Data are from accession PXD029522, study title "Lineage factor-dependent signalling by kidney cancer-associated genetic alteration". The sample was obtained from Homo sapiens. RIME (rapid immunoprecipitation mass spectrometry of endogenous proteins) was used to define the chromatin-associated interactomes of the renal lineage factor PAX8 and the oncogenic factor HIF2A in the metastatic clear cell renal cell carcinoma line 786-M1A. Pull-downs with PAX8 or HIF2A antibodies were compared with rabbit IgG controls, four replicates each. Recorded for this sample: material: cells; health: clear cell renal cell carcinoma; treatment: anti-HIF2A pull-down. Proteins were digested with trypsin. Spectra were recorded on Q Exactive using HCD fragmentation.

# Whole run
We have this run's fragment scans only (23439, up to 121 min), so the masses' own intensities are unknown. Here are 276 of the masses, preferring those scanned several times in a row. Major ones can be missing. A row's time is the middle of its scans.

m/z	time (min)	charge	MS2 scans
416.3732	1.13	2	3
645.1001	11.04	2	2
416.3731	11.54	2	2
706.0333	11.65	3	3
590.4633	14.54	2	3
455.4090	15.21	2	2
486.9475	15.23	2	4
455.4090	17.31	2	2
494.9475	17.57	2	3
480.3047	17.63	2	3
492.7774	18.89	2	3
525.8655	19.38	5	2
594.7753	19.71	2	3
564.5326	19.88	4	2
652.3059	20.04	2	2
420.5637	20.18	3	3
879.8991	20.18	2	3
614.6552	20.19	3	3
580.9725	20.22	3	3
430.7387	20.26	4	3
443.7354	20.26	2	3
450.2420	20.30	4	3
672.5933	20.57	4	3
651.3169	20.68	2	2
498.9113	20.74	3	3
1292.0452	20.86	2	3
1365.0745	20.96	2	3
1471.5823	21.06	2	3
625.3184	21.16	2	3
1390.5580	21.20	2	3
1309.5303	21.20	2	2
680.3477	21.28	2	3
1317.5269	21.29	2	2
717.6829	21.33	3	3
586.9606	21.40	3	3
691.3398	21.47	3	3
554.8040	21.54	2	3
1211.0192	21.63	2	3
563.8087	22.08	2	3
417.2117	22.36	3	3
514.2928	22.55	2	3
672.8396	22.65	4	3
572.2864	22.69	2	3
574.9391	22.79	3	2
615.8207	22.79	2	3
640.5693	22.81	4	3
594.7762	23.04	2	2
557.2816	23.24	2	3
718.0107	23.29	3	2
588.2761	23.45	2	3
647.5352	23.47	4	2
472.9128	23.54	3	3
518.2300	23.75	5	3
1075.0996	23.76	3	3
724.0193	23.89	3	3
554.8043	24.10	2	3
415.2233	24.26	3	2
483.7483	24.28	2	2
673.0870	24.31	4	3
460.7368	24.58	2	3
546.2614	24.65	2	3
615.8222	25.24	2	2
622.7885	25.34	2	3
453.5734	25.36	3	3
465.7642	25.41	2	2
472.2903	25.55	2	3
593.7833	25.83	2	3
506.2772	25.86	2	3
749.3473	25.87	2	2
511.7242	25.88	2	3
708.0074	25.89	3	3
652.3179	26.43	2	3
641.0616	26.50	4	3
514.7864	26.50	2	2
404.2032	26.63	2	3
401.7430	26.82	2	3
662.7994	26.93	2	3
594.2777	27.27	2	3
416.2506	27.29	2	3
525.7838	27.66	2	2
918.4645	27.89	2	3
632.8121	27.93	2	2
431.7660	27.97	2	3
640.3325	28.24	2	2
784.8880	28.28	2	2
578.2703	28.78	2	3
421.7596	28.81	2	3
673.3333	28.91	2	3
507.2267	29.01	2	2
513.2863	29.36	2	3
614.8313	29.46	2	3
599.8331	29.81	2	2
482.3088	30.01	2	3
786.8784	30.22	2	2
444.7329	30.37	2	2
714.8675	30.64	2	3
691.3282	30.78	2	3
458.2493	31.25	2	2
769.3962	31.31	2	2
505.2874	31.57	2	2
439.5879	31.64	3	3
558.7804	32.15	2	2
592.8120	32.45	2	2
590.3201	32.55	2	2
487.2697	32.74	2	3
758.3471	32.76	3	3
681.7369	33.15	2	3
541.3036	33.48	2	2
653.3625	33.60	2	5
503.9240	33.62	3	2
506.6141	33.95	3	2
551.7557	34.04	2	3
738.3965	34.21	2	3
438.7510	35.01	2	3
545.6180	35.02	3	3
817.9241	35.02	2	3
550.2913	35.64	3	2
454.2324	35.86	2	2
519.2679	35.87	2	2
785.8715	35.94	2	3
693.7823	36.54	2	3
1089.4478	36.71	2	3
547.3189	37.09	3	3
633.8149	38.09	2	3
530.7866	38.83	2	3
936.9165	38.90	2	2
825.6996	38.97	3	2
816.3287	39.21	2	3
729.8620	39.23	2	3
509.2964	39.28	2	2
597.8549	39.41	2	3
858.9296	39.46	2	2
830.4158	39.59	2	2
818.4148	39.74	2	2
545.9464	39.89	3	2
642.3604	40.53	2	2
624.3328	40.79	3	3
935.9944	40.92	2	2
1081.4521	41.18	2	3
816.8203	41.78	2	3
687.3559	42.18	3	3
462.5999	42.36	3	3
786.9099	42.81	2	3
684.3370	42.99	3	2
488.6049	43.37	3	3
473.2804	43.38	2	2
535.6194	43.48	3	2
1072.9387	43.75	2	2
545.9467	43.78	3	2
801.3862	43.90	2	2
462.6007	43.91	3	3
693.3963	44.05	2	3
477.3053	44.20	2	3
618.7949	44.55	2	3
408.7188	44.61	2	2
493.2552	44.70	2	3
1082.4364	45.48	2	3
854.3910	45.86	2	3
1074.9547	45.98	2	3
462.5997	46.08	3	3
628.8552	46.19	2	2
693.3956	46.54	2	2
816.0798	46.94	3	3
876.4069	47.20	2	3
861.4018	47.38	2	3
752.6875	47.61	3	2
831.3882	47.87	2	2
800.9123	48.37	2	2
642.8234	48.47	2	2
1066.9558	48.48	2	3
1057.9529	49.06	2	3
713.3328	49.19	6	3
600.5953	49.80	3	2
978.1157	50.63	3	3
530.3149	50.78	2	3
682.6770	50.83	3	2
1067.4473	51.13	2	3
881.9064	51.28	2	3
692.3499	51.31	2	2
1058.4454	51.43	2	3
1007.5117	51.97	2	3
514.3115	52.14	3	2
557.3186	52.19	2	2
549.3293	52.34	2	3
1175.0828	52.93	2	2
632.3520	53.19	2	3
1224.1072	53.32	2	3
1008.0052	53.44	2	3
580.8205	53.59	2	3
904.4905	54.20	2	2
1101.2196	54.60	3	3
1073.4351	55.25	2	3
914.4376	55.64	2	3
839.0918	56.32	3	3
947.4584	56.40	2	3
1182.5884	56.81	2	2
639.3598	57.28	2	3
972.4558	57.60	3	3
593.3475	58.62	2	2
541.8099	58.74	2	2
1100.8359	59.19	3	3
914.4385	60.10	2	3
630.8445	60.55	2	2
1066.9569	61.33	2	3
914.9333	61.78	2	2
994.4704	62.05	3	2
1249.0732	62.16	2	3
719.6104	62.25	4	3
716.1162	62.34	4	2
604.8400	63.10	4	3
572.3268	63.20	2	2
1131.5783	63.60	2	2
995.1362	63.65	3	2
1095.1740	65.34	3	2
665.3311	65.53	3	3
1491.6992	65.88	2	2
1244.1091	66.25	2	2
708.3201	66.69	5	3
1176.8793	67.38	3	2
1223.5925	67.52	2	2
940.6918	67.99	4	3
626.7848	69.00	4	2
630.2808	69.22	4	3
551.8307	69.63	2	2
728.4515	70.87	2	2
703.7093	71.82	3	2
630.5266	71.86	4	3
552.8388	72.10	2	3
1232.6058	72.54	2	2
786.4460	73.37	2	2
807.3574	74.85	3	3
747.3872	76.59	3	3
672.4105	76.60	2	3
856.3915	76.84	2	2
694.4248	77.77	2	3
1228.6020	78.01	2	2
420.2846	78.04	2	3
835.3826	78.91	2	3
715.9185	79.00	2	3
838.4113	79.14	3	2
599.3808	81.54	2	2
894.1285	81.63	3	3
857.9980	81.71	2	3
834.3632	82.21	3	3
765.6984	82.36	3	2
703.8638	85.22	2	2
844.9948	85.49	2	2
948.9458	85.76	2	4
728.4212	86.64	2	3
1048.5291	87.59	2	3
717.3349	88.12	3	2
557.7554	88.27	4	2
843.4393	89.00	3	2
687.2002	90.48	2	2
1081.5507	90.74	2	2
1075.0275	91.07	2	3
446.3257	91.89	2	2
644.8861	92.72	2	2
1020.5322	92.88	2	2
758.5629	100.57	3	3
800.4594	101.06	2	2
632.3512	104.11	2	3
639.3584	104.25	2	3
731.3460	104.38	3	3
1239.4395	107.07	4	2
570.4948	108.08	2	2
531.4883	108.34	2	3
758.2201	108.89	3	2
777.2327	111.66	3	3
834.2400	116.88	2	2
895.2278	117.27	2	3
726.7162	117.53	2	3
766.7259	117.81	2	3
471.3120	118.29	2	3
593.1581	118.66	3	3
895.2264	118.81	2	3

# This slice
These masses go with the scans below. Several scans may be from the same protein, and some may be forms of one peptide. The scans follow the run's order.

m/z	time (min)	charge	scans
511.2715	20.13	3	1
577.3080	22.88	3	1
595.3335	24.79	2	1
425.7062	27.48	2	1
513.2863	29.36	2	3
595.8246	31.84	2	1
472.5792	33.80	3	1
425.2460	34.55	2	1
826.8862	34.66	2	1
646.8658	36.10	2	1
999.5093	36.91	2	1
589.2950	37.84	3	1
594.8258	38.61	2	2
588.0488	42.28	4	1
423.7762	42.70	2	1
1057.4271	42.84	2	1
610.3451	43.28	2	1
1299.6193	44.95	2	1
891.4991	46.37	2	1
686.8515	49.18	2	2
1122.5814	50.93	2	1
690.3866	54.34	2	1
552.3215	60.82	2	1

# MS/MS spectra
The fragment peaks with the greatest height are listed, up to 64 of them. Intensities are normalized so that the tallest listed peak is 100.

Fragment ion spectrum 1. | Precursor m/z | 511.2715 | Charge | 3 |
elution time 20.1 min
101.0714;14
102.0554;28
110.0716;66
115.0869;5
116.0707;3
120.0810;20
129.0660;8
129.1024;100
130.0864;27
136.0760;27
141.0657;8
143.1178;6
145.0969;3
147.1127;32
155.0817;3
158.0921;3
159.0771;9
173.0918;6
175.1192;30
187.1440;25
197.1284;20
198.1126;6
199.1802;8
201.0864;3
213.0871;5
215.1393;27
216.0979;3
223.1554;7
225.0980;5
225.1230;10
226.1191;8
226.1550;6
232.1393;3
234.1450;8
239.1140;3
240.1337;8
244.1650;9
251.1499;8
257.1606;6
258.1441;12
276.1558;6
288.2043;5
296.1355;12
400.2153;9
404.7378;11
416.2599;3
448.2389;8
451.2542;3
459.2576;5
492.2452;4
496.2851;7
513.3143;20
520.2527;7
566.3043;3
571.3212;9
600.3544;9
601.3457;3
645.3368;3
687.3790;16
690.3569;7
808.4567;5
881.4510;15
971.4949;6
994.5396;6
Ion assignments: y1 = 175.1192 | y2 = 288.2043 | y3 = 416.2599 | y4 = 513.3143 | y4(2+) = 257.1606 | y5 = 600.3544 | y6 = 687.3790 | y8 = 881.4510 | y9 = 994.5396 | y10(2+) = 566.3043 | y12(2+) = 645.3368 | y1-17 = 158.0921 | y4-17 = 496.2851 | b2-18 = 225.1230 | b5-18 = 520.2527 | b7-18 = 690.3569 | a1 = 102.0554 | a2 = 215.1393 | int(GTH) = 296.1355 | imm(Q) = 101.0714 | imm(H) = 110.0716
Candidate sequences:
#1 ELGTHLGHSSPQIR [very strong, 99%]
Protein: Rho GTPase-activating protein 31 (ARHGAP31, Q2M1Z3)

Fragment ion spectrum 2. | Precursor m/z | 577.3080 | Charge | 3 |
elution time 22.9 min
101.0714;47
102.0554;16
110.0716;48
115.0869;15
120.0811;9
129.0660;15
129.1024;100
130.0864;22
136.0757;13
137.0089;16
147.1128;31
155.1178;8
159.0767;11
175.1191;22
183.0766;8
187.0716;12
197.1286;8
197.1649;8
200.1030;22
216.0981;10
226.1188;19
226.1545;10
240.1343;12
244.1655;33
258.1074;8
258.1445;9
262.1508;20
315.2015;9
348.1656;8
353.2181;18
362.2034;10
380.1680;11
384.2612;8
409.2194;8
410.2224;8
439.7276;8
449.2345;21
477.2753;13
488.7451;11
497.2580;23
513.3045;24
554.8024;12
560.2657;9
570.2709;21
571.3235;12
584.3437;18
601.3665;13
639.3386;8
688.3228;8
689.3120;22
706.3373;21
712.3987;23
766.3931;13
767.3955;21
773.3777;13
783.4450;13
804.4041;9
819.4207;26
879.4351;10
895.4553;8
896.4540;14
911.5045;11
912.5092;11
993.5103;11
Ion assignments: y1 = 147.1128 | y3 = 362.2034 | y4 = 449.2345 | y6 = 706.3373 | y7 = 819.4207 | b4 = 384.2612 | b5 = 513.3045 | b6 = 584.3437 | b7 = 712.3987 | y1-18 = 129.1024 | y1-17 = 130.0864 | y2-17 = 258.1445 | y5-18 = 560.2657 | y6-18 = 688.3228 | y6-17 = 689.3120 | imm(Q) = 101.0714 | imm(E) = 102.0554
Candidate sequences:
#1 KALAEAQAQLQESSQK [very strong, 99%]
Protein: Serine/threonine-protein kinase N3 (PKN3, Q6P5Z2)

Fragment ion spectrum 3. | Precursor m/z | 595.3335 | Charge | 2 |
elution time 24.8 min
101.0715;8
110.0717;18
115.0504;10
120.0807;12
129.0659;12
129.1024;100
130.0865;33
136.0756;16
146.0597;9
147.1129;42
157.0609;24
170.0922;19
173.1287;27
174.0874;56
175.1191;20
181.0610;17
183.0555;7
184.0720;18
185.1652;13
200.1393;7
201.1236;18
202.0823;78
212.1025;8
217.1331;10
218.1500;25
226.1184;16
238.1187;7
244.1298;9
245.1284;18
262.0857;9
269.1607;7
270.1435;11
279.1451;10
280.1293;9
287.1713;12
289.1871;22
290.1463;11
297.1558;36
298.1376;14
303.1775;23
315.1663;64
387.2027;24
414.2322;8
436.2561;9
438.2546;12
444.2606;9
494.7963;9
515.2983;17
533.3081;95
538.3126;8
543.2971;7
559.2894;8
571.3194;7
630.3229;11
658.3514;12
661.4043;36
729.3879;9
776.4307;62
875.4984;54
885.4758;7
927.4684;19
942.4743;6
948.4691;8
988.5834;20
Ion assignments: y1 = 147.1129 | y2 = 218.1500 | y3 = 289.1871 | y4 = 436.2561 | y5 = 533.3081 | y6 = 661.4043 | y7 = 776.4307 | y8 = 875.4984 | y8(2+) = 438.2546 | y9 = 988.5834 | y9(2+) = 494.7963 | y10(2+) = 538.3126 | b2 = 202.0823 | b3 = 315.1663 | b4 = 414.2322 | y1-18 = 129.1024 | y1-17 = 130.0865 | y2-18 = 200.1393 | y2-17 = 201.1236 | b2-18 = 184.0720 | b3-18 = 297.1558 | b3-17 = 298.1376 | a2 = 174.0874 | a3 = 287.1713 | int(PF-28) = 217.1331 | int(DK) = 244.1298 | int(PF) = 245.1284 | int(PFAA) = 387.2027 | int(KPFA) = 444.2606 | imm(F) = 120.0807
Candidate sequences:
#1 NSLVDKPFAAK [very strong, 99%]
Protein: Four and a half LIM domains protein 2 (FHL2, Q14192)

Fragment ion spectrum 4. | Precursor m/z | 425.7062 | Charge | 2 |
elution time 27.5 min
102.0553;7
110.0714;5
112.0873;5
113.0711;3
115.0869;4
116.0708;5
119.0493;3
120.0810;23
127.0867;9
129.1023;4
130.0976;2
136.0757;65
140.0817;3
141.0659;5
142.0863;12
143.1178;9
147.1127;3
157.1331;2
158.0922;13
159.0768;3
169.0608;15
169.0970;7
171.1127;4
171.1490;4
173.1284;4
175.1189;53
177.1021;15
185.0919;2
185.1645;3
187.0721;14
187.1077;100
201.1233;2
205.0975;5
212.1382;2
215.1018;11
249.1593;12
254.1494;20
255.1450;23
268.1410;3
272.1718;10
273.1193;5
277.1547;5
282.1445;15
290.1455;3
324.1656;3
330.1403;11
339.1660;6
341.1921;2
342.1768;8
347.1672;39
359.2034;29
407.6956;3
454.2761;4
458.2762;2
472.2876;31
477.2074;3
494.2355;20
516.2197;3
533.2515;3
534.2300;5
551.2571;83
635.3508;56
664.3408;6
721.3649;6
Ion assignments: y1 = 175.1189 | y2 = 290.1455 | y3 = 347.1672 | y4 = 494.2355 | y5 = 551.2571 | y6 = 664.3408 | y7 = 721.3649 | b2 = 187.0721 | y1-17 = 158.0922 | y2-17 = 273.1193 | y3-17 = 330.1403 | y4-17 = 477.2074 | y5-18 = 533.2515 | y5-17 = 534.2300 | b2-18 = 169.0608 | b3-18 = 282.1445 | b4-18 = 339.1660 | a1 = 102.0553 | a2 = 159.0768 | imm(R-17) = 112.0873 | imm(F) = 120.0810
Candidate sequences:
#1 EGIGFGDR [very strong, 99%]
Protein: Serine/threonine-protein kinase N3 (PKN3, Q6P5Z2)

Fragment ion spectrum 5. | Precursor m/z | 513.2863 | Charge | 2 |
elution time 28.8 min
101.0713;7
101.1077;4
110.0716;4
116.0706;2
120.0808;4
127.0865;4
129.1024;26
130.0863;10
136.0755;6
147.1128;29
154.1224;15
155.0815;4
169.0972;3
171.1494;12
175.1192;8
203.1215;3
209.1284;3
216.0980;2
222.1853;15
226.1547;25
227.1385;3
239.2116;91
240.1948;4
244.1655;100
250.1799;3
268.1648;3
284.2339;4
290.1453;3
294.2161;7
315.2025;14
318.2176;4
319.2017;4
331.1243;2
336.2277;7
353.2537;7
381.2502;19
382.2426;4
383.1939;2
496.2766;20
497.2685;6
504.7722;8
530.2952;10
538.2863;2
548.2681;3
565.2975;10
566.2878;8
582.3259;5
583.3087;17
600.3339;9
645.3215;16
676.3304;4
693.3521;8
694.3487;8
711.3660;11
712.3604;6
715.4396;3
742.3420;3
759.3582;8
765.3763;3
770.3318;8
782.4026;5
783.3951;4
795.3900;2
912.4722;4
Ion assignments: y1 = 147.1128 | y2 = 244.1655 | y5 = 600.3339 | b2 = 226.1547 | b7 = 782.4026 | y1-18 = 129.1024 | y1-17 = 130.0863 | y2-17 = 227.1385 | y5-18 = 582.3259 | y5-17 = 583.3087 | y6-18 = 711.3660 | b2-17 = 209.1284 | b7-17 = 765.3763 | b7-17(2+) = 383.1939 | a1 = 101.1077 | precursor-17(2+) = 504.7722 | imm(Q) = 101.0713
Candidate sequences:
#1 KPAEVEQPK [very strong, 98%]
Protein: Triadin (TRDN, Q13061)

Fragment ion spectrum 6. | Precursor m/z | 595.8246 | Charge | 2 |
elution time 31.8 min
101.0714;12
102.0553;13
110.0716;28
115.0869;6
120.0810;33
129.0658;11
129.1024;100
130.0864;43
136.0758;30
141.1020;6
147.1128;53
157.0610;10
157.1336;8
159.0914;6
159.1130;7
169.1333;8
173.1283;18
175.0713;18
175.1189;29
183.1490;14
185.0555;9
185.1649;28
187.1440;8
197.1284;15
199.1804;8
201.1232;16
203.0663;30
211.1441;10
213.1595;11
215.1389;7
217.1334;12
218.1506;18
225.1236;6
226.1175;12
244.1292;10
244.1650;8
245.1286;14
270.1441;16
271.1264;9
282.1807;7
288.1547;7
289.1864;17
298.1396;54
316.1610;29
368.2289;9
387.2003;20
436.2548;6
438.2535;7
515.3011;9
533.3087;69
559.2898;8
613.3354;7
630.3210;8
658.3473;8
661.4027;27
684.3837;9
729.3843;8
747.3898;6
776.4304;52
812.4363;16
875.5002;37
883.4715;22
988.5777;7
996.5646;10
Relative to scan 3, the neutral mass is about 0.98 Da heavier. The peaks in common include that scan's y3, y4, y5, y6, y7, y8, y8(2+) and y9. Shifted by that mass: scan 3's b2 to 203.0663.
Ion assignments: y1 = 147.1128 | y2 = 218.1506 | y3 = 289.1864 | y4 = 436.2548 | y5 = 533.3087 | y6 = 661.4027 | y7 = 776.4304 | y8 = 875.5002 | y8(2+) = 438.2535 | y9 = 988.5777 | b2 = 203.0663 | b6 = 658.3473 | y1-18 = 129.1024 | y1-17 = 130.0864 | y2-17 = 201.1232 | b2-18 = 185.0555 | b3-18 = 298.1396 | a2 = 175.0713 | a3 = 288.1547 | int(LV-28) = 185.1649 | int(LV) = 213.1595 | int(PF-28) = 217.1334 | int(DK) = 244.1292 | int(PF) = 245.1286 | int(PFAA) = 387.2003 | imm(F) = 120.0810
Candidate sequences:
#1 N(+0.98)SLVDKPFAAK [very strong, 98%]
Protein: Four and a half LIM domains protein 2 (FHL2, Q14192)

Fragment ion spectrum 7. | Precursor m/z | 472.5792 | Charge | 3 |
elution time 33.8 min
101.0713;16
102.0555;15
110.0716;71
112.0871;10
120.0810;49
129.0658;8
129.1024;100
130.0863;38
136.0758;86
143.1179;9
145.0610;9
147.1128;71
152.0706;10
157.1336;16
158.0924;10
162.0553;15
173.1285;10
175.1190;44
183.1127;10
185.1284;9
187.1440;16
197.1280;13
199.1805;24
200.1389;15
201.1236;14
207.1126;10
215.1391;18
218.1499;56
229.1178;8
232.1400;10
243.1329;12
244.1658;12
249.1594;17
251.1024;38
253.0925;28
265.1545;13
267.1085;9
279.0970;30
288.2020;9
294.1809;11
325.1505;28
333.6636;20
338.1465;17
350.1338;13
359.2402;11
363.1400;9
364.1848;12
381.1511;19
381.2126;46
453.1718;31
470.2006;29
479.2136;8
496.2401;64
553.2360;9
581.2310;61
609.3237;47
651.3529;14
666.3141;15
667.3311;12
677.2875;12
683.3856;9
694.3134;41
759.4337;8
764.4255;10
Ion assignments: y1 = 147.1128 | y2 = 218.1499 | y3 = 381.2126 | y4 = 496.2401 | y5 = 609.3237 | b3 = 338.1465 | b4 = 453.1718 | b5 = 581.2310 | b6 = 694.3134 | y1-18 = 129.1024 | y1-17 = 130.0863 | y2-18 = 200.1389 | y2-17 = 201.1236 | y3-17 = 364.1848 | y4-17 = 479.2136 | b6-17 = 677.2875 | a5 = 553.2360 | int(LN(+0.98)) = 229.1178 | int(N(+0.98)Y-28) = 251.1024 | int(HD) = 253.0925 | int(EH) = 267.1085 | int(N(+0.98)Y) = 279.0970 | int(N(+0.98)YA) = 350.1338 | int(HDQ) = 381.1511 | imm(Q) = 101.0713 | imm(E) = 102.0555 | imm(H) = 110.0716 | imm(Y) = 136.0758
Candidate sequences:
#1 AEHDQLLLN(+0.98)YAK [very strong, 99%]
Protein: Lamin-B1 (LMNB1, P20700)

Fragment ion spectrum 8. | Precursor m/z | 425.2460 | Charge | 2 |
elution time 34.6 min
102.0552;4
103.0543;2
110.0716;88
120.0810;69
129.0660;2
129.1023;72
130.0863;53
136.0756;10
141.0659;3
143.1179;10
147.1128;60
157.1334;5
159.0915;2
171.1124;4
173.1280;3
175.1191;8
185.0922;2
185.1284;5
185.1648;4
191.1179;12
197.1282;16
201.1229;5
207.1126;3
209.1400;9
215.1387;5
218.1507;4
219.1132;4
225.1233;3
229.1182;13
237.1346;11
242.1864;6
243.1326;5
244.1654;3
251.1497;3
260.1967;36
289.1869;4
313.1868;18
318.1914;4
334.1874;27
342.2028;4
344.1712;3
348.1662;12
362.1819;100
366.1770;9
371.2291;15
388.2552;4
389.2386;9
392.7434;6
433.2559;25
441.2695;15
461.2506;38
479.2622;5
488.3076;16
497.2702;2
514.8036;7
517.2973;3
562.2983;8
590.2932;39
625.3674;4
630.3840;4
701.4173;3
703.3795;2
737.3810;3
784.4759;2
Ion assignments: y1 = 147.1128 | y2 = 260.1967 | y3 = 389.2386 | y4 = 488.3076 | y5 = 625.3674 | y5(2+) = 313.1868 | b2 = 225.1233 | b3 = 362.1819 | b4 = 461.2506 | b5 = 590.2932 | b6 = 703.3795 | y1-18 = 129.1023 | y1-17 = 130.0863 | y2-18 = 242.1864 | y3-18 = 371.2291 | b2-18 = 207.1126 | b3-18 = 344.1712 | a2 = 197.1282 | a3 = 334.1874 | a4 = 433.2559 | a5 = 562.2983 | int(VE-28) = 201.1229 | int(HV-28) = 209.1400 | int(EL-28) = 215.1387 | int(VE) = 229.1182 | int(HV) = 237.1346 | int(EL) = 243.1326 | int(LH) = 251.1497 | int(VEL) = 342.2028 | int(HVE-18) = 348.1662 | int(HVE) = 366.1770 | int(LHVE) = 479.2622 | imm(E) = 102.0552 | imm(H) = 110.0716
Candidate sequences:
#1 (-17.03)-QLHVELK [very strong, 99%]
Protein: Serine/threonine-protein kinase N3 (PKN3, Q6P5Z2)

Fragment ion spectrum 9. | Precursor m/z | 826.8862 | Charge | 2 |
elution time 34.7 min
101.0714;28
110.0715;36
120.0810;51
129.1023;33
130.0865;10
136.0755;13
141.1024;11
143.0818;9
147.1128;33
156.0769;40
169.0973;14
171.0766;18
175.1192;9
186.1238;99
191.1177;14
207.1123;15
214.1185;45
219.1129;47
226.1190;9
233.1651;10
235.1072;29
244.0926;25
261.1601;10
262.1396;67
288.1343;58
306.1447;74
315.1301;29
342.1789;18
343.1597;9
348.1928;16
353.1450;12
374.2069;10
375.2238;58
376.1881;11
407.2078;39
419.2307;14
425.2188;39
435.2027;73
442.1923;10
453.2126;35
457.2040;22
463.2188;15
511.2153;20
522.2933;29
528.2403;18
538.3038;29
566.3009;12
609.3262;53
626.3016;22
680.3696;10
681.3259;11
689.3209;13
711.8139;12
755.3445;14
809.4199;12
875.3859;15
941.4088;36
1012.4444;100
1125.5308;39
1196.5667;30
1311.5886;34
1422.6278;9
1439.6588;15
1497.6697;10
Ion assignments: y1 = 156.0769 | y5 = 626.3016 | y6 = 755.3445 | y8 = 941.4088 | y9 = 1012.4444 | y10 = 1125.5308 | y11 = 1196.5667 | y12 = 1311.5886 | y13 = 1439.6588 | b2 = 214.1185 | b3 = 342.1789 | b4 = 457.2040 | b5 = 528.2403 | y13-17 = 1422.6278 | y13-17(2+) = 711.8139 | b5-17 = 511.2153 | a2 = 186.1238 | int(QDA) = 315.1301 | int(VQD) = 343.1597 | imm(Q) = 101.0714 | imm(H) = 110.0715
Candidate sequences:
#1 NVQDAIADAEQRGEH [very strong, 99%]
Protein: Keratin, type II cytoskeletal 2 epidermal (KRT2, P35908) (or a close relative), a common contaminant

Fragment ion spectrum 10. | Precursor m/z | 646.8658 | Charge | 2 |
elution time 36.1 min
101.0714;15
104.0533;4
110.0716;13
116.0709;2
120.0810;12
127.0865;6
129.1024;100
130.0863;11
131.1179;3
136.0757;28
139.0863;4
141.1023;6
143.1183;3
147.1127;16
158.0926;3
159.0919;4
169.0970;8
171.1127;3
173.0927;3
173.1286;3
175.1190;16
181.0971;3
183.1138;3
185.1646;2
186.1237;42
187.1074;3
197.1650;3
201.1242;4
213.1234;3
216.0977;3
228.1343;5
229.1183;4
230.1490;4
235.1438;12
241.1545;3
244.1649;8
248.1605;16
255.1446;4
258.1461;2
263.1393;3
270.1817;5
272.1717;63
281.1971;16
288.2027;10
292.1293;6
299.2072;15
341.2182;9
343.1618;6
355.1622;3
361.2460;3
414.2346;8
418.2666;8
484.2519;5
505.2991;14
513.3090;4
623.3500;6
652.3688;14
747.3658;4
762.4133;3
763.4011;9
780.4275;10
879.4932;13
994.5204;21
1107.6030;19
Ion assignments: y1 = 147.1127 | y2 = 248.1605 | y3 = 361.2460 | y4 = 418.2666 | y5 = 505.2991 | y6 = 652.3688 | y7 = 780.4275 | y8 = 879.4932 | y9 = 994.5204 | y10 = 1107.6030 | b2 = 186.1237 | b3 = 299.2072 | b4 = 414.2346 | y1-18 = 129.1024 | y1-17 = 130.0863 | y2-18 = 230.1490 | y7-18 = 762.4133 | y7-17 = 763.4011 | b2-17 = 169.0970 | b3-18 = 281.1971 | b6-18 = 623.3500 | int(GL-28) = 143.1183 | int(GL) = 171.1127 | int(LD-28) = 201.1242 | int(VQ) = 228.1343 | int(LD) = 229.1183 | int(SGL) = 258.1461 | int(FSG) = 292.1293 | int(DVQ) = 343.1618 | imm(Q) = 101.0714 | imm(F) = 120.0810
Candidate sequences:
#1 GKLDVQFSGLTK [very strong, 99%]
Protein: Filamin-A (FLNA, P21333)

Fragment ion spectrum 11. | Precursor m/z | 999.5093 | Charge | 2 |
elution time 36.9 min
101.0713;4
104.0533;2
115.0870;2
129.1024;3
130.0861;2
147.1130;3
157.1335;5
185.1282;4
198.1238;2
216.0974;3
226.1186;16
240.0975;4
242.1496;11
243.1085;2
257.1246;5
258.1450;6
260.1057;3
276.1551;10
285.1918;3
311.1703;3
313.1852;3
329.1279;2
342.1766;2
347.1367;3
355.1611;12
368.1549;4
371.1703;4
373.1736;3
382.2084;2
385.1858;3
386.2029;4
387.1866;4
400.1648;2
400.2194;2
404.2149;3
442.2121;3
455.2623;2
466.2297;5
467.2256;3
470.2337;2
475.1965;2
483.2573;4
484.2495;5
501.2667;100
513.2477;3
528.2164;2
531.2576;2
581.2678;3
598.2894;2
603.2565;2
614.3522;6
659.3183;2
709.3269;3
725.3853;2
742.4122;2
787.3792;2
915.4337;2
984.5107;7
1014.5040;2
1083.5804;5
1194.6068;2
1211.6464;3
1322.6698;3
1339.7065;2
Ion assignments: y1 = 147.1130 | y2 = 276.1551 | y3 = 404.2149 | y4 = 501.2667 | y5 = 614.3522 | y6 = 742.4122 | y8 = 984.5107 | y9 = 1083.5804 | y10 = 1211.6464 | y11 = 1339.7065 | b2 = 185.1282 | b3 = 242.1496 | b4 = 313.1852 | b5 = 400.2194 | b6 = 531.2576 | b7 = 659.3183 | b8 = 787.3792 | b9 = 915.4337 | b10 = 1014.5040 | y1-18 = 129.1024 | y1-17 = 130.0861 | y2-18 = 258.1450 | y3-18 = 386.2029 | y3-17 = 387.1866 | y4-18 = 483.2573 | y6-17 = 725.3853 | y10-17 = 1194.6068 | y11-17 = 1322.6698 | b5-18 = 382.2084 | b6-18 = 513.2477 | a2 = 157.1335 | a4 = 285.1918 | int(PQ-28) = 198.1238 | int(GAS) = 216.0974 | int(PQ) = 226.1186 | int(NQ) = 243.1085 | int(QQ) = 257.1246 | int(MQ) = 260.1057 | int(SMQ-18) = 329.1279 | int(QVN) = 342.1766 | int(SMQ) = 347.1367 | int(PQE) = 355.1611 | int(NQQ) = 371.1703 | int(QQQ) = 385.1858 | int(QQVN) = 470.2337 | int(SMQQ) = 475.1965 | int(QQQV) = 484.2495 | imm(Q) = 101.0713 | imm(M) = 104.0533
Candidate sequences:
#1 ALGASMQQQVNQQIPQEK [very strong, 99%]
Protein: ATP-dependent clpX-like chaperone, mitochondrial (CLPX, O76031)

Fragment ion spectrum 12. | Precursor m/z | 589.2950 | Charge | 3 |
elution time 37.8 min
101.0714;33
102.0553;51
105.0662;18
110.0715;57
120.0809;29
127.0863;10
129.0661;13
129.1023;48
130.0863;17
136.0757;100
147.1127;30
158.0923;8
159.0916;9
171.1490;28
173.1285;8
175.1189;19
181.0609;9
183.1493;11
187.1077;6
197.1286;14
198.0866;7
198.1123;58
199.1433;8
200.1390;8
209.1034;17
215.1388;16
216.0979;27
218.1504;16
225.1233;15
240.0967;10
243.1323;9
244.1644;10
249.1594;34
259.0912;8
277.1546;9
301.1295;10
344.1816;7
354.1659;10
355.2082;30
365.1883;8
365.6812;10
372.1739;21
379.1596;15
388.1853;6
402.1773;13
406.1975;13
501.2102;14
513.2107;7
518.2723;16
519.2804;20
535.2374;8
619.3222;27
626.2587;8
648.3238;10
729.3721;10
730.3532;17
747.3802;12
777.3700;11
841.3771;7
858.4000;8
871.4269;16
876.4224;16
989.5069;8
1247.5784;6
Ion assignments: y1 = 147.1127 | y2 = 218.1504 | y3 = 355.2082 | y4 = 518.2723 | y5 = 619.3222 | y6 = 747.3802 | y7 = 876.4224 | y8 = 989.5069 | y10 = 1247.5784 | b2 = 277.1546 | b3 = 519.2804 | b4 = 648.3238 | b5 = 777.3700 | y1-18 = 129.1023 | y1-17 = 130.0863 | y2-18 = 200.1390 | y6-18 = 729.3721 | y6-17 = 730.3532 | y6-18(2+) = 365.1883 | y6-17(2+) = 365.6812 | y7-18 = 858.4000 | a2 = 249.1594 | int(HA) = 209.1034 | int(EL-28) = 215.1388 | int(EL-18) = 225.1233 | int(EL) = 243.1323 | int(EE) = 259.0912 | int(YH) = 301.1295 | int(K(+114.03)E-28) = 344.1816 | int(K(+114.03)E-18) = 354.1659 | int(K(+114.03)E) = 372.1739 | int(TYH) = 402.1773 | int(YK(+114.03)) = 406.1975 | int(YK(+114.03)E) = 535.2374 | imm(Q) = 101.0714 | imm(E) = 102.0553 | imm(H) = 110.0715 | imm(Y) = 136.0757
Candidate sequences:
#1 LYK(+114.03)EELEQTYHAK [strong, 90%]
Protein: Lamin-B1 (LMNB1, P20700)

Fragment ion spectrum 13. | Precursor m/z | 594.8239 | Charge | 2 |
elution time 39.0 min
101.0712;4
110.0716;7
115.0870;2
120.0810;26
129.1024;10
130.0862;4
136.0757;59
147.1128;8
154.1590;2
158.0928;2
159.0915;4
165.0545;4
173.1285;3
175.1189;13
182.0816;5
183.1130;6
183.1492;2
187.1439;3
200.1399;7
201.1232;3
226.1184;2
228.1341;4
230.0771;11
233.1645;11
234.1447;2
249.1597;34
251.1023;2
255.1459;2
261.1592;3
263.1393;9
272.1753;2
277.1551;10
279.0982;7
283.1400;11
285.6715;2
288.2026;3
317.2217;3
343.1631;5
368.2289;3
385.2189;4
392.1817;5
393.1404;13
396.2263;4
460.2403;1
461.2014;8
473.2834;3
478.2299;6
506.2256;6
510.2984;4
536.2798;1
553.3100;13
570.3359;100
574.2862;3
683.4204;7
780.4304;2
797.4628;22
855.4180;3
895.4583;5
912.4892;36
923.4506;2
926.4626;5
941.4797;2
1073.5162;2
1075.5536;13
Ion assignments: y1 = 175.1189 | y2 = 288.2026 | y4 = 473.2834 | y5 = 570.3359 | y5(2+) = 285.6715 | y6 = 683.4204 | y7 = 797.4628 | y8 = 912.4892 | y9 = 1075.5536 | b2 = 277.1551 | b3 = 392.1817 | b4 = 506.2256 | y1-17 = 158.0928 | y3-17 = 385.2189 | y5-17 = 553.3100 | y7-17 = 780.4304 | y8-17 = 895.4583 | a2 = 249.1597 | a4 = 478.2299 | int(NI-28) = 200.1399 | int(NI) = 228.1341 | int(N(+0.98)N) = 230.0771 | int(YN(+0.98)-28) = 251.1023 | int(YN(+0.98)) = 279.0982 | int(PAN) = 283.1400 | int(N(+0.98)NI) = 343.1631 | int(YN(+0.98)N) = 393.1404 | int(NIPA) = 396.2263 | imm(Y) = 136.0757
Candidate sequences:
#1 IYN(+0.98)NIPANLR [very strong, 99%]
Protein: ATP-dependent clpX-like chaperone, mitochondrial (CLPX, O76031)

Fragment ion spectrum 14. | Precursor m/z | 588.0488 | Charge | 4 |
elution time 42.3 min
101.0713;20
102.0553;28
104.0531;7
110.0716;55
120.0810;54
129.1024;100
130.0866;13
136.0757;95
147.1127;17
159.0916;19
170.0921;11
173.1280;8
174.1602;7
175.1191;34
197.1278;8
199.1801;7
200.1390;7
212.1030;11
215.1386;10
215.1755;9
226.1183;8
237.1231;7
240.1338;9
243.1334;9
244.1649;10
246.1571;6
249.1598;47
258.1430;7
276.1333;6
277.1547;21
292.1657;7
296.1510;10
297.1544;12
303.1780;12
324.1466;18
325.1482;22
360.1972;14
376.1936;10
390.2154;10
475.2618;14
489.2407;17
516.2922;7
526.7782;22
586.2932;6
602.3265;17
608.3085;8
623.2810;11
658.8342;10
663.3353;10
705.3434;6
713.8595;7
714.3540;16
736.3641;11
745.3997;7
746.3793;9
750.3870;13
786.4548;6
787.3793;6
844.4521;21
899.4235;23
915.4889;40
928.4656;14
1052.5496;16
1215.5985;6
Ion assignments: y1 = 175.1191 | y2 = 246.1571 | y3 = 360.1972 | y4 = 489.2407 | y5 = 602.3265 | y6 = 844.4521 | y7 = 915.4889 | y8 = 1052.5496 | y8(2+) = 526.7782 | y9(2+) = 608.3085 | y10(2+) = 658.8342 | y12(2+) = 787.3793 | b2 = 277.1547 | b5 = 663.3353 | y11-18(2+) = 713.8595 | y11-17(2+) = 714.3540 | a2 = 249.1598 | int(EL-28) = 215.1386 | int(KE-18) = 240.1338 | int(EL) = 243.1334 | int(KE) = 258.1430 | int(YK) = 292.1657 | imm(Q) = 101.0713 | imm(E) = 102.0553 | imm(H) = 110.0716 | imm(Y) = 136.0757
Candidate sequences:
#1 LYKEELEQTYHAK(+114.03)LENAR [strong, 90%]
Protein: Lamin-B1 (LMNB1, P20700)

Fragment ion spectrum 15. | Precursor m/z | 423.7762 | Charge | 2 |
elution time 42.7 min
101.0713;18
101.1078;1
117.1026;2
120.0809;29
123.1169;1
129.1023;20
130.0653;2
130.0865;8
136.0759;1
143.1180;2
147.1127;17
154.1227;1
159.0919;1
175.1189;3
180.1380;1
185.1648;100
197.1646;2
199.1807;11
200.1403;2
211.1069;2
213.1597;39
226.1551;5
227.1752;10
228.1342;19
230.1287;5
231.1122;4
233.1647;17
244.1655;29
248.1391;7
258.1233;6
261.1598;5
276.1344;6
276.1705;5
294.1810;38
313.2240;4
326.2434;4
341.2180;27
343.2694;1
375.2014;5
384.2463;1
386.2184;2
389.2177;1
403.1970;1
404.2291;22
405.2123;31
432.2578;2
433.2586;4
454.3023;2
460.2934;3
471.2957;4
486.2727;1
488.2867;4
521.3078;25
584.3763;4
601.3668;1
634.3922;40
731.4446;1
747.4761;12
Ion assignments: y1 = 147.1127 | y2 = 294.1810 | y4 = 521.3078 | y4(2+) = 261.1598 | y5 = 634.3922 | y6 = 747.4761 | b2 = 213.1597 | b3 = 326.2434 | y1-18 = 129.1023 | y1-17 = 130.0865 | y2-18 = 276.1705 | y3-18 = 404.2291 | y3-17 = 405.2123 | a2 = 185.1648 | int(LL-28) = 199.1807 | int(VQ-28) = 200.1403 | int(LL) = 227.1752 | int(VQ) = 228.1342 | int(QF-28) = 248.1391 | int(QF) = 276.1344 | int(LVQ) = 341.2180 | int(VQF) = 375.2014 | int(LLVQ) = 454.3023 | int(LVQF) = 488.2867 | imm(Q) = 101.0713 | imm(K) = 101.1078 | imm(F) = 120.0809
Candidate sequences:
#1 VLLVQFK [very strong, 98%]
Protein: Serine/threonine-protein kinase N3 (PKN3, Q6P5Z2)

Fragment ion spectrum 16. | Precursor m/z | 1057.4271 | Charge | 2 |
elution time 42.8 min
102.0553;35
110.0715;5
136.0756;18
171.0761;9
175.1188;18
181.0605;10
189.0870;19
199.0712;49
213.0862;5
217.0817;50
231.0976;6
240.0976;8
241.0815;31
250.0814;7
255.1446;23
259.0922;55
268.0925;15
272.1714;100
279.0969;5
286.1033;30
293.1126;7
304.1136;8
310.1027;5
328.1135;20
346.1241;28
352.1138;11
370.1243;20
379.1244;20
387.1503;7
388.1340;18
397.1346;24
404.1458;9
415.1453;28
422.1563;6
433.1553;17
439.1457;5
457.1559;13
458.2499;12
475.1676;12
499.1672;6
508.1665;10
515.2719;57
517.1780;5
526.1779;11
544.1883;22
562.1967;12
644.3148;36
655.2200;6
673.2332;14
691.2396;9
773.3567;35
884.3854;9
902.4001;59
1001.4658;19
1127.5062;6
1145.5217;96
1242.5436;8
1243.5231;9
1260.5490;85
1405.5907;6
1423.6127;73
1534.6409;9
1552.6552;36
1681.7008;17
Ion assignments: y1 = 175.1188 | y2 = 272.1714 | y3 = 458.2499 | y4 = 515.2719 | y5 = 644.3148 | y6 = 773.3567 | y7 = 902.4001 | y8 = 1001.4658 | y10 = 1145.5217 | y11 = 1260.5490 | y12 = 1423.6127 | y13 = 1552.6552 | y14 = 1681.7008 | b2 = 217.0817 | b3 = 304.1136 | b4 = 433.1553 | b5 = 562.1967 | b6 = 691.2396 | y2-17 = 255.1446 | y7-18 = 884.3854 | y10-18 = 1127.5062 | y11-18 = 1242.5436 | y11-17 = 1243.5231 | y12-18 = 1405.5907 | y13-18 = 1534.6409 | b2-18 = 199.0712 | b3-18 = 286.1033 | b4-18 = 415.1453 | b5-18 = 544.1883 | b6-18 = 673.2332 | a1 = 102.0553 | a2 = 189.0870 | int(EE-28) = 231.0976 | int(EE-18) = 241.0815 | int(EE) = 259.0922 | int(YD) = 279.0969 | int(EY) = 293.1126 | int(SEE-18) = 328.1135 | int(SEE) = 346.1241 | int(EEE-18) = 370.1243 | int(EEE) = 388.1340 | int(EEY-18) = 404.1458 | int(EEY) = 422.1563 | int(SEEE) = 475.1676 | imm(Y) = 136.0756
Candidate sequences:
#1 ESSEEEYDSGVEEEGWPR [very strong, 99%]
Protein: ATP-dependent clpX-like chaperone, mitochondrial (CLPX, O76031)

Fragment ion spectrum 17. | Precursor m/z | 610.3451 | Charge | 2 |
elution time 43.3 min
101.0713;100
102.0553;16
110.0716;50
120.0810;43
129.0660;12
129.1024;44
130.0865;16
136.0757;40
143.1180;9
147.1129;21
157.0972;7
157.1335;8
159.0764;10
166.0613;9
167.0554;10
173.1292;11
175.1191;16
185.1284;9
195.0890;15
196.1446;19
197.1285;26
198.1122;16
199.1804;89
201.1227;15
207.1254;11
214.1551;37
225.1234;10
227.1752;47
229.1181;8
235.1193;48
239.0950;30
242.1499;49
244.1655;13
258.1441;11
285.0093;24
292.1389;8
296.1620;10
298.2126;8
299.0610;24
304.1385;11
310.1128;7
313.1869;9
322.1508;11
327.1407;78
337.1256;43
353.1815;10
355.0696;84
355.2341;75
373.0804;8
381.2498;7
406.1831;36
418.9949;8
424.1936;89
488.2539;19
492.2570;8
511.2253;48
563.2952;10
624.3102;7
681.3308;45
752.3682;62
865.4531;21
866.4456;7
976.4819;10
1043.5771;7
Ion assignments: y3 = 327.1407 | y4 = 424.1936 | y5 = 511.2253 | y6 = 624.3102 | y7 = 681.3308 | y8 = 752.3682 | y9 = 865.4531 | b2 = 227.1752 | b3 = 355.2341 | y3-17 = 310.1128 | y4-18 = 406.1831 | y10-17 = 976.4819 | y10-18(2+) = 488.2539 | a2 = 199.1804 | int(IAG) = 242.1499 | int(GIS) = 258.1441 | int(PHG) = 292.1389 | int(SPH-18) = 304.1385 | int(QIA) = 313.1869 | int(SPH) = 322.1508 | imm(Q) = 101.0713 | imm(H) = 110.0716
Candidate sequences:
#1 LLQIAGISPHGN [very strong, 99%]
Protein: ATP-dependent clpX-like chaperone, mitochondrial (CLPX, O76031)

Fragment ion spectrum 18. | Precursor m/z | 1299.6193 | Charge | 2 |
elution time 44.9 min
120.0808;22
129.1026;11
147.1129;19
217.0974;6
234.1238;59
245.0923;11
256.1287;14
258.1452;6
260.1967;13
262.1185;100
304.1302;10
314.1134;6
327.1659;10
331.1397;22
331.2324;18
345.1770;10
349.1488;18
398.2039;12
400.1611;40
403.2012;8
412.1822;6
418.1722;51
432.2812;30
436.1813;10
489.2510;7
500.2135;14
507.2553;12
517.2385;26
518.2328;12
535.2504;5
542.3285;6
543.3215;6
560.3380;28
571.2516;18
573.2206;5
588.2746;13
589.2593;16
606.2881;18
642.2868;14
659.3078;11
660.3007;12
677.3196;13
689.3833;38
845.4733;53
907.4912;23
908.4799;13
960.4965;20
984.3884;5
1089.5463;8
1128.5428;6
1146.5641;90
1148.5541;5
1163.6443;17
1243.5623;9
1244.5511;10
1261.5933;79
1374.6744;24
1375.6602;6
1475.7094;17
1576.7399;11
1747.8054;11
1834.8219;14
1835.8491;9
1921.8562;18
Ion assignments: y1 = 147.1129 | y2 = 260.1967 | y3 = 331.2324 | y4 = 432.2812 | y5 = 560.3380 | y6 = 689.3833 | y8 = 845.4733 | y9 = 960.4965 | y10 = 1089.5463 | y11 = 1146.5641 | y12 = 1261.5933 | y13 = 1374.6744 | y14 = 1475.7094 | b2 = 262.1185 | b3 = 349.1488 | b4 = 436.1813 | b5 = 535.2504 | b6 = 606.2881 | b7 = 677.3196 | y1-18 = 129.1026 | y5-18 = 542.3285 | y5-17 = 543.3215 | y11-18 = 1128.5428 | y12-18 = 1243.5623 | y12-17 = 1244.5511 | b2-17 = 245.0923 | b3-18 = 331.1397 | b4-18 = 418.1722 | b5-18 = 517.2385 | b6-18 = 588.2746 | b6-17 = 589.2593 | b7-18 = 659.3078 | b7-17 = 660.3007 | a2 = 234.1238 | a5 = 507.2553 | int(SVA) = 258.1452 | int(SSVA) = 345.1770 | imm(F) = 120.0808
Candidate sequences:
#1 NFSSVAASSGNTTLN(+0.98)GEDGVEQTAIK [very strong, 99%]
Protein: Zinc finger MIZ domain-containing protein 1 (ZMIZ1, Q9ULJ6)

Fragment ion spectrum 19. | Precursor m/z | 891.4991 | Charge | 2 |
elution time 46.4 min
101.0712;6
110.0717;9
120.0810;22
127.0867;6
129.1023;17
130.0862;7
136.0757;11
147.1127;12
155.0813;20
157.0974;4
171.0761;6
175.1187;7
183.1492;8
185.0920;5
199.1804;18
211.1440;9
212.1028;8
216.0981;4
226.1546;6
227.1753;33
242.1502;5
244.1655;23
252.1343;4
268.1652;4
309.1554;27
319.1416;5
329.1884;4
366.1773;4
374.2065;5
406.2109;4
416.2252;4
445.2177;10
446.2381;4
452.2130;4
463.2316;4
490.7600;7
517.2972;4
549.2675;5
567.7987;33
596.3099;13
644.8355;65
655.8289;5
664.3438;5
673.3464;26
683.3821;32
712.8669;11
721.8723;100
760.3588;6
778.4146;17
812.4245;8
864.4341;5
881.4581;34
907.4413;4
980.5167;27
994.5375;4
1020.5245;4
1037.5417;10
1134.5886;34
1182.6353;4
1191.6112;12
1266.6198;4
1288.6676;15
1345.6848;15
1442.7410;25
Ion assignments: y1 = 175.1187 | y4 = 416.2252 | y7 = 683.3821 | y8 = 812.4245 | y10 = 980.5167 | y10(2+) = 490.7600 | y11 = 1037.5417 | y12 = 1134.5886 | y12(2+) = 567.7987 | y13 = 1191.6112 | y13(2+) = 596.3099 | y14 = 1288.6676 | y14(2+) = 644.8355 | y15 = 1345.6848 | y15(2+) = 673.3464 | y16 = 1442.7410 | y16(2+) = 721.8723 | y17(2+) = 778.4146 | b2 = 227.1753 | y15-18(2+) = 664.3438 | y16-18(2+) = 712.8669 | a2 = 199.1804 | int(PG-28) = 127.0867 | int(PG) = 155.0813 | int(LP-28) = 183.1492 | int(LP) = 211.1440 | int(GPG) = 212.1028 | int(ASG) = 216.0981 | int(PGP) = 252.1343 | int(LPG) = 268.1652 | int(PGPG) = 309.1554 | int(PGPGP) = 406.2109 | int(PGPAE) = 452.2130 | int(PGPGPG) = 463.2316 | int(PGPAEP) = 549.2675
Candidate sequences:
#1 ILLPGPGPGPAEPVASGPR [very strong, 99%]
Protein: Serine/threonine-protein kinase N3 (PKN3, Q6P5Z2)

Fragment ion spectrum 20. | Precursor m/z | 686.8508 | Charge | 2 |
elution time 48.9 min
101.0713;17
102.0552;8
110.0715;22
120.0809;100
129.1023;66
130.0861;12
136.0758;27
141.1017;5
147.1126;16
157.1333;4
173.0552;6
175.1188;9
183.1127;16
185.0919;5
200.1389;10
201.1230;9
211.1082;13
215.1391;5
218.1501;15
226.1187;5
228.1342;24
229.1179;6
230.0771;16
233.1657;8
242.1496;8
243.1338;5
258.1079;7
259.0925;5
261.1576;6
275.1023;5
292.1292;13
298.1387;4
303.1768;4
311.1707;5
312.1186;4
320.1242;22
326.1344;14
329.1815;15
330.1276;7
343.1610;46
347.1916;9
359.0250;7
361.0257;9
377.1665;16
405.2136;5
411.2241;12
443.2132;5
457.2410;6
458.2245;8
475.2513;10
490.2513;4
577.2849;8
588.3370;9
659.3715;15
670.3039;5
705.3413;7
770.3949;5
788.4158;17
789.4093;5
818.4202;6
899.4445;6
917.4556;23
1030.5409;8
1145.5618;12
Ion assignments: y1 = 175.1188 | y2 = 303.1768 | b2 = 200.1389 | b4 = 457.2410 | y6-17 = 770.3949 | b2-17 = 183.1127 | b3-17 = 311.1707 | imm(Q) = 101.0713 | imm(E) = 102.0552
Candidate sequences:
#1 KAQEEQERAQR [strong, 90%]
Protein: Putative protein FAM10A5 (ST13P5, Q8NFI4)

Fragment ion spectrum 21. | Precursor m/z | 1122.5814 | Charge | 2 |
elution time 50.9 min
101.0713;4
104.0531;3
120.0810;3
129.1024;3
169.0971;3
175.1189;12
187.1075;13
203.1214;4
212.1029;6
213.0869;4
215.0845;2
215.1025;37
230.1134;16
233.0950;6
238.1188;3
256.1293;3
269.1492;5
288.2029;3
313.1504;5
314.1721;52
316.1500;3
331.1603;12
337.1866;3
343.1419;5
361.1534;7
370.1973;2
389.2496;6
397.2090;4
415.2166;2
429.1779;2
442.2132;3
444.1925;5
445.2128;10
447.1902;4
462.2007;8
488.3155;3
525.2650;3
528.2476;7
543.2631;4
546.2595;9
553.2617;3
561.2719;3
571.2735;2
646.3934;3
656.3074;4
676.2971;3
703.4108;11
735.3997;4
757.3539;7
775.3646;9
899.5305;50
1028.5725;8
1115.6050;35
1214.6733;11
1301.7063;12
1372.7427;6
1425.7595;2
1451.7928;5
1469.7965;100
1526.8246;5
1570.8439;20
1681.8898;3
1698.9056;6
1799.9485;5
Ion assignments: y3 = 389.2496 | y4 = 488.3155 | y6 = 646.3934 | y7 = 703.4108 | y9 = 899.5305 | y10 = 1028.5725 | y11 = 1115.6050 | y12 = 1214.6733 | y13 = 1301.7063 | y14 = 1372.7427 | y15 = 1469.7965 | y15(2+) = 735.3997 | y16 = 1570.8439 | y17 = 1698.9056 | y18 = 1799.9485 | b2 = 215.1025 | b3 = 314.1721 | b4 = 445.2128 | b5 = 546.2595 | b7 = 775.3646 | y1-18 = 129.1024 | y15-18 = 1451.7928 | y17-17 = 1681.8898 | b5-18 = 528.2476 | b6-18 = 656.3074 | b7-18 = 757.3539 | a2 = 187.1075 | int(PA) = 169.0971 | int(TQ-18) = 212.1029 | int(MT-18) = 215.0845 | int(TQ) = 230.1134 | int(MT) = 233.0950 | int(PAS-18) = 238.1188 | int(PAS) = 256.1293 | int(VSE) = 316.1500 | int(PASVSE) = 571.2735 | imm(Q) = 101.0713 | imm(M) = 104.0531
Candidate sequences:
#1 DVVMTQTPASVSEPVGGTVT(+27.99)IK [strong, 85%]
#2 something else [very weak, 15%]

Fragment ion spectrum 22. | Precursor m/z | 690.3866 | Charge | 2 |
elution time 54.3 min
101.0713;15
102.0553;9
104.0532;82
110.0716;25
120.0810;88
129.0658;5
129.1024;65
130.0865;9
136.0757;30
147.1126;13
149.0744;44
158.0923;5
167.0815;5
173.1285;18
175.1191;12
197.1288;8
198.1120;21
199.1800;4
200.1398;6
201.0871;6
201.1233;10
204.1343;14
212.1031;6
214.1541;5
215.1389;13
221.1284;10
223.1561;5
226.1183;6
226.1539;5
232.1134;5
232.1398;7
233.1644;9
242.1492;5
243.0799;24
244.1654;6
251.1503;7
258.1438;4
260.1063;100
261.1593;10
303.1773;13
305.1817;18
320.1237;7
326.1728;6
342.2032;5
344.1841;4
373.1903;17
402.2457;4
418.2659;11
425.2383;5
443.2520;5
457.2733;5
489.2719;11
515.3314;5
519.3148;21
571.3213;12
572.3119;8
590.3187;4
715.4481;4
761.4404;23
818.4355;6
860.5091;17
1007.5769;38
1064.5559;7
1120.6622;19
Ion assignments: y1 = 147.1126 | y2 = 204.1343 | y3 = 305.1817 | y4 = 418.2659 | y5 = 519.3148 | y6 = 761.4404 | y7 = 860.5091 | y8 = 1007.5769 | y9 = 1120.6622 | b2 = 260.1063 | b3 = 373.1903 | y1-18 = 129.1024 | y1-17 = 130.0865 | b2-17 = 243.0799 | a2 = 232.1134 | int(TL-18) = 197.1288 | int(QI-28) = 214.1541 | int(TL) = 215.1389 | int(IF-28) = 233.1644 | int(QI) = 242.1492 | int(IF) = 261.1593 | int(K(+114.03)T-18) = 326.1728 | int(VK(+114.03)) = 342.2032 | int(K(+114.03)T) = 344.1841 | int(VK(+114.03)T-18) = 425.2383 | int(VK(+114.03)T) = 443.2520 | int(FVK(+114.03)) = 489.2719 | int(FVK(+114.03)T) = 590.3187 | imm(Q) = 101.0713 | imm(M) = 104.0532 | imm(F) = 120.0810
Candidate sequences:
#1 MQIFVK(+114.03)TLTGK [strong, 90%]
Protein: Ubiquitin-ribosomal protein eL40 fusion protein (UBA52, P62987) (or a close relative)

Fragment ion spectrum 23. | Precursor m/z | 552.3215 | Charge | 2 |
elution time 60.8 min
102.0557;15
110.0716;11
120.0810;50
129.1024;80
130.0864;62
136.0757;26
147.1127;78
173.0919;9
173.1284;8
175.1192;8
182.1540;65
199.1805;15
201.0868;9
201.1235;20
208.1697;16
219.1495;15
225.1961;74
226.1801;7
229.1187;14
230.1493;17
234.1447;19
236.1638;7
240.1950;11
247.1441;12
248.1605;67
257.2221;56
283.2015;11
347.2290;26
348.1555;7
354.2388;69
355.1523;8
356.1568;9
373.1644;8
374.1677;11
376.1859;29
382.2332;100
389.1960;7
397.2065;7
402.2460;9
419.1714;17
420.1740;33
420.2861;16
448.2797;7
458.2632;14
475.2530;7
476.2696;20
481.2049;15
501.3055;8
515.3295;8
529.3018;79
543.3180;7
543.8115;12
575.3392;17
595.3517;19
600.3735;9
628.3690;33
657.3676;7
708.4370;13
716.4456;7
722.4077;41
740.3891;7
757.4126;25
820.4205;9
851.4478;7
Ion assignments: y1 = 147.1127 | y3 = 347.2290 | y4 = 476.2696 | y5 = 575.3392 | b5 = 529.3018 | b6 = 628.3690 | b7 = 757.4126 | y1-18 = 129.1024 | y1-17 = 130.0864 | y4-18 = 458.2632 | b7-17 = 740.3891 | a5 = 501.3055 | a6 = 600.3735 | precursor-18(2+) = 543.3180 | precursor-17(2+) = 543.8115 | imm(E) = 102.0557
Candidate sequences:
#1 KLSAEVESLK [strong, 90%]
Protein: Coiled-coil domain-containing protein 18 (CCDC18, Q5T9S5)

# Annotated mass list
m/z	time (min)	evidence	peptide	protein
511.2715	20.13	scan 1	ELGTHLGHSSPQIR	ARHGAP31
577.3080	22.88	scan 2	KALAEAQAQLQESSQK	PKN3
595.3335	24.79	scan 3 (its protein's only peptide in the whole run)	NSLVDKPFAAK	FHL2 (rests on one peptide)
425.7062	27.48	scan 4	EGIGFGDR	PKN3
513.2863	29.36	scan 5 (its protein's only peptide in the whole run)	KPAEVEQPK	TRDN (rests on one peptide)
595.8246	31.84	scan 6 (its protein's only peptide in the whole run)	N(+0.98)SLVDKPFAAK	FHL2 (rests on one peptide)
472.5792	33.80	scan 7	AEHDQLLLN(+0.98)YAK	LMNB1
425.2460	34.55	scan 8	(-17.03)-QLHVELK	PKN3
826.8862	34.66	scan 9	NVQDAIADAEQRGEH	KRT2 (or a close relative), a contaminant
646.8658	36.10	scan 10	GKLDVQFSGLTK	FLNA
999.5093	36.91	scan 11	ALGASMQQQVNQQIPQEK	CLPX
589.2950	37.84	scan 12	LYK(+114.03)EELEQTYHAK	LMNB1
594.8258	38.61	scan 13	IYN(+0.98)NIPANLR	CLPX
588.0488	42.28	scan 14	LYKEELEQTYHAK(+114.03)LENAR	LMNB1
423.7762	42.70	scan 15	VLLVQFK	PKN3
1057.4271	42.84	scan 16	ESSEEEYDSGVEEEGWPR	CLPX
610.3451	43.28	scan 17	LLQIAGISPHGN	CLPX
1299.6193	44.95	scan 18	NFSSVAASSGNTTLN(+0.98)GEDGVEQTAIK	ZMIZ1
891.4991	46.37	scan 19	ILLPGPGPGPAEPVASGPR	PKN3
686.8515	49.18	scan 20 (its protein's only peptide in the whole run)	KAQEEQERAQR	ST13P5 (rests on one peptide)
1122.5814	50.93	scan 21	DVVMTQTPASVSEPVGGTVT(+27.99)IK	-
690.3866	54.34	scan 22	MQIFVK(+114.03)TLTGK	UBA52 (or a close relative)
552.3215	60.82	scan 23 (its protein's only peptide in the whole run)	KLSAEVESLK	CCDC18 (rests on one peptide)

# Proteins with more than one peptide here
- Scans 2, 4, 8, 15 and 19: 5 peptides of Serine/threonine-protein kinase N3 (PKN3, Q6P5Z2). These scans cover residues 78-96, 113-119, 213-228, 573-579 and 708-715 of its 889 residues.
- Scans 7, 12 and 14: 3 peptides of Lamin-B1 (LMNB1, P20700). These scans cover residues 112-123 and 259-276 of its 586 residues.
- Scans 11, 13, 16 and 17: 4 peptides of ATP-dependent clpX-like chaperone, mitochondrial (CLPX, O76031). These scans cover residues 201-210, 240-269 and 609-626 of its 633 residues.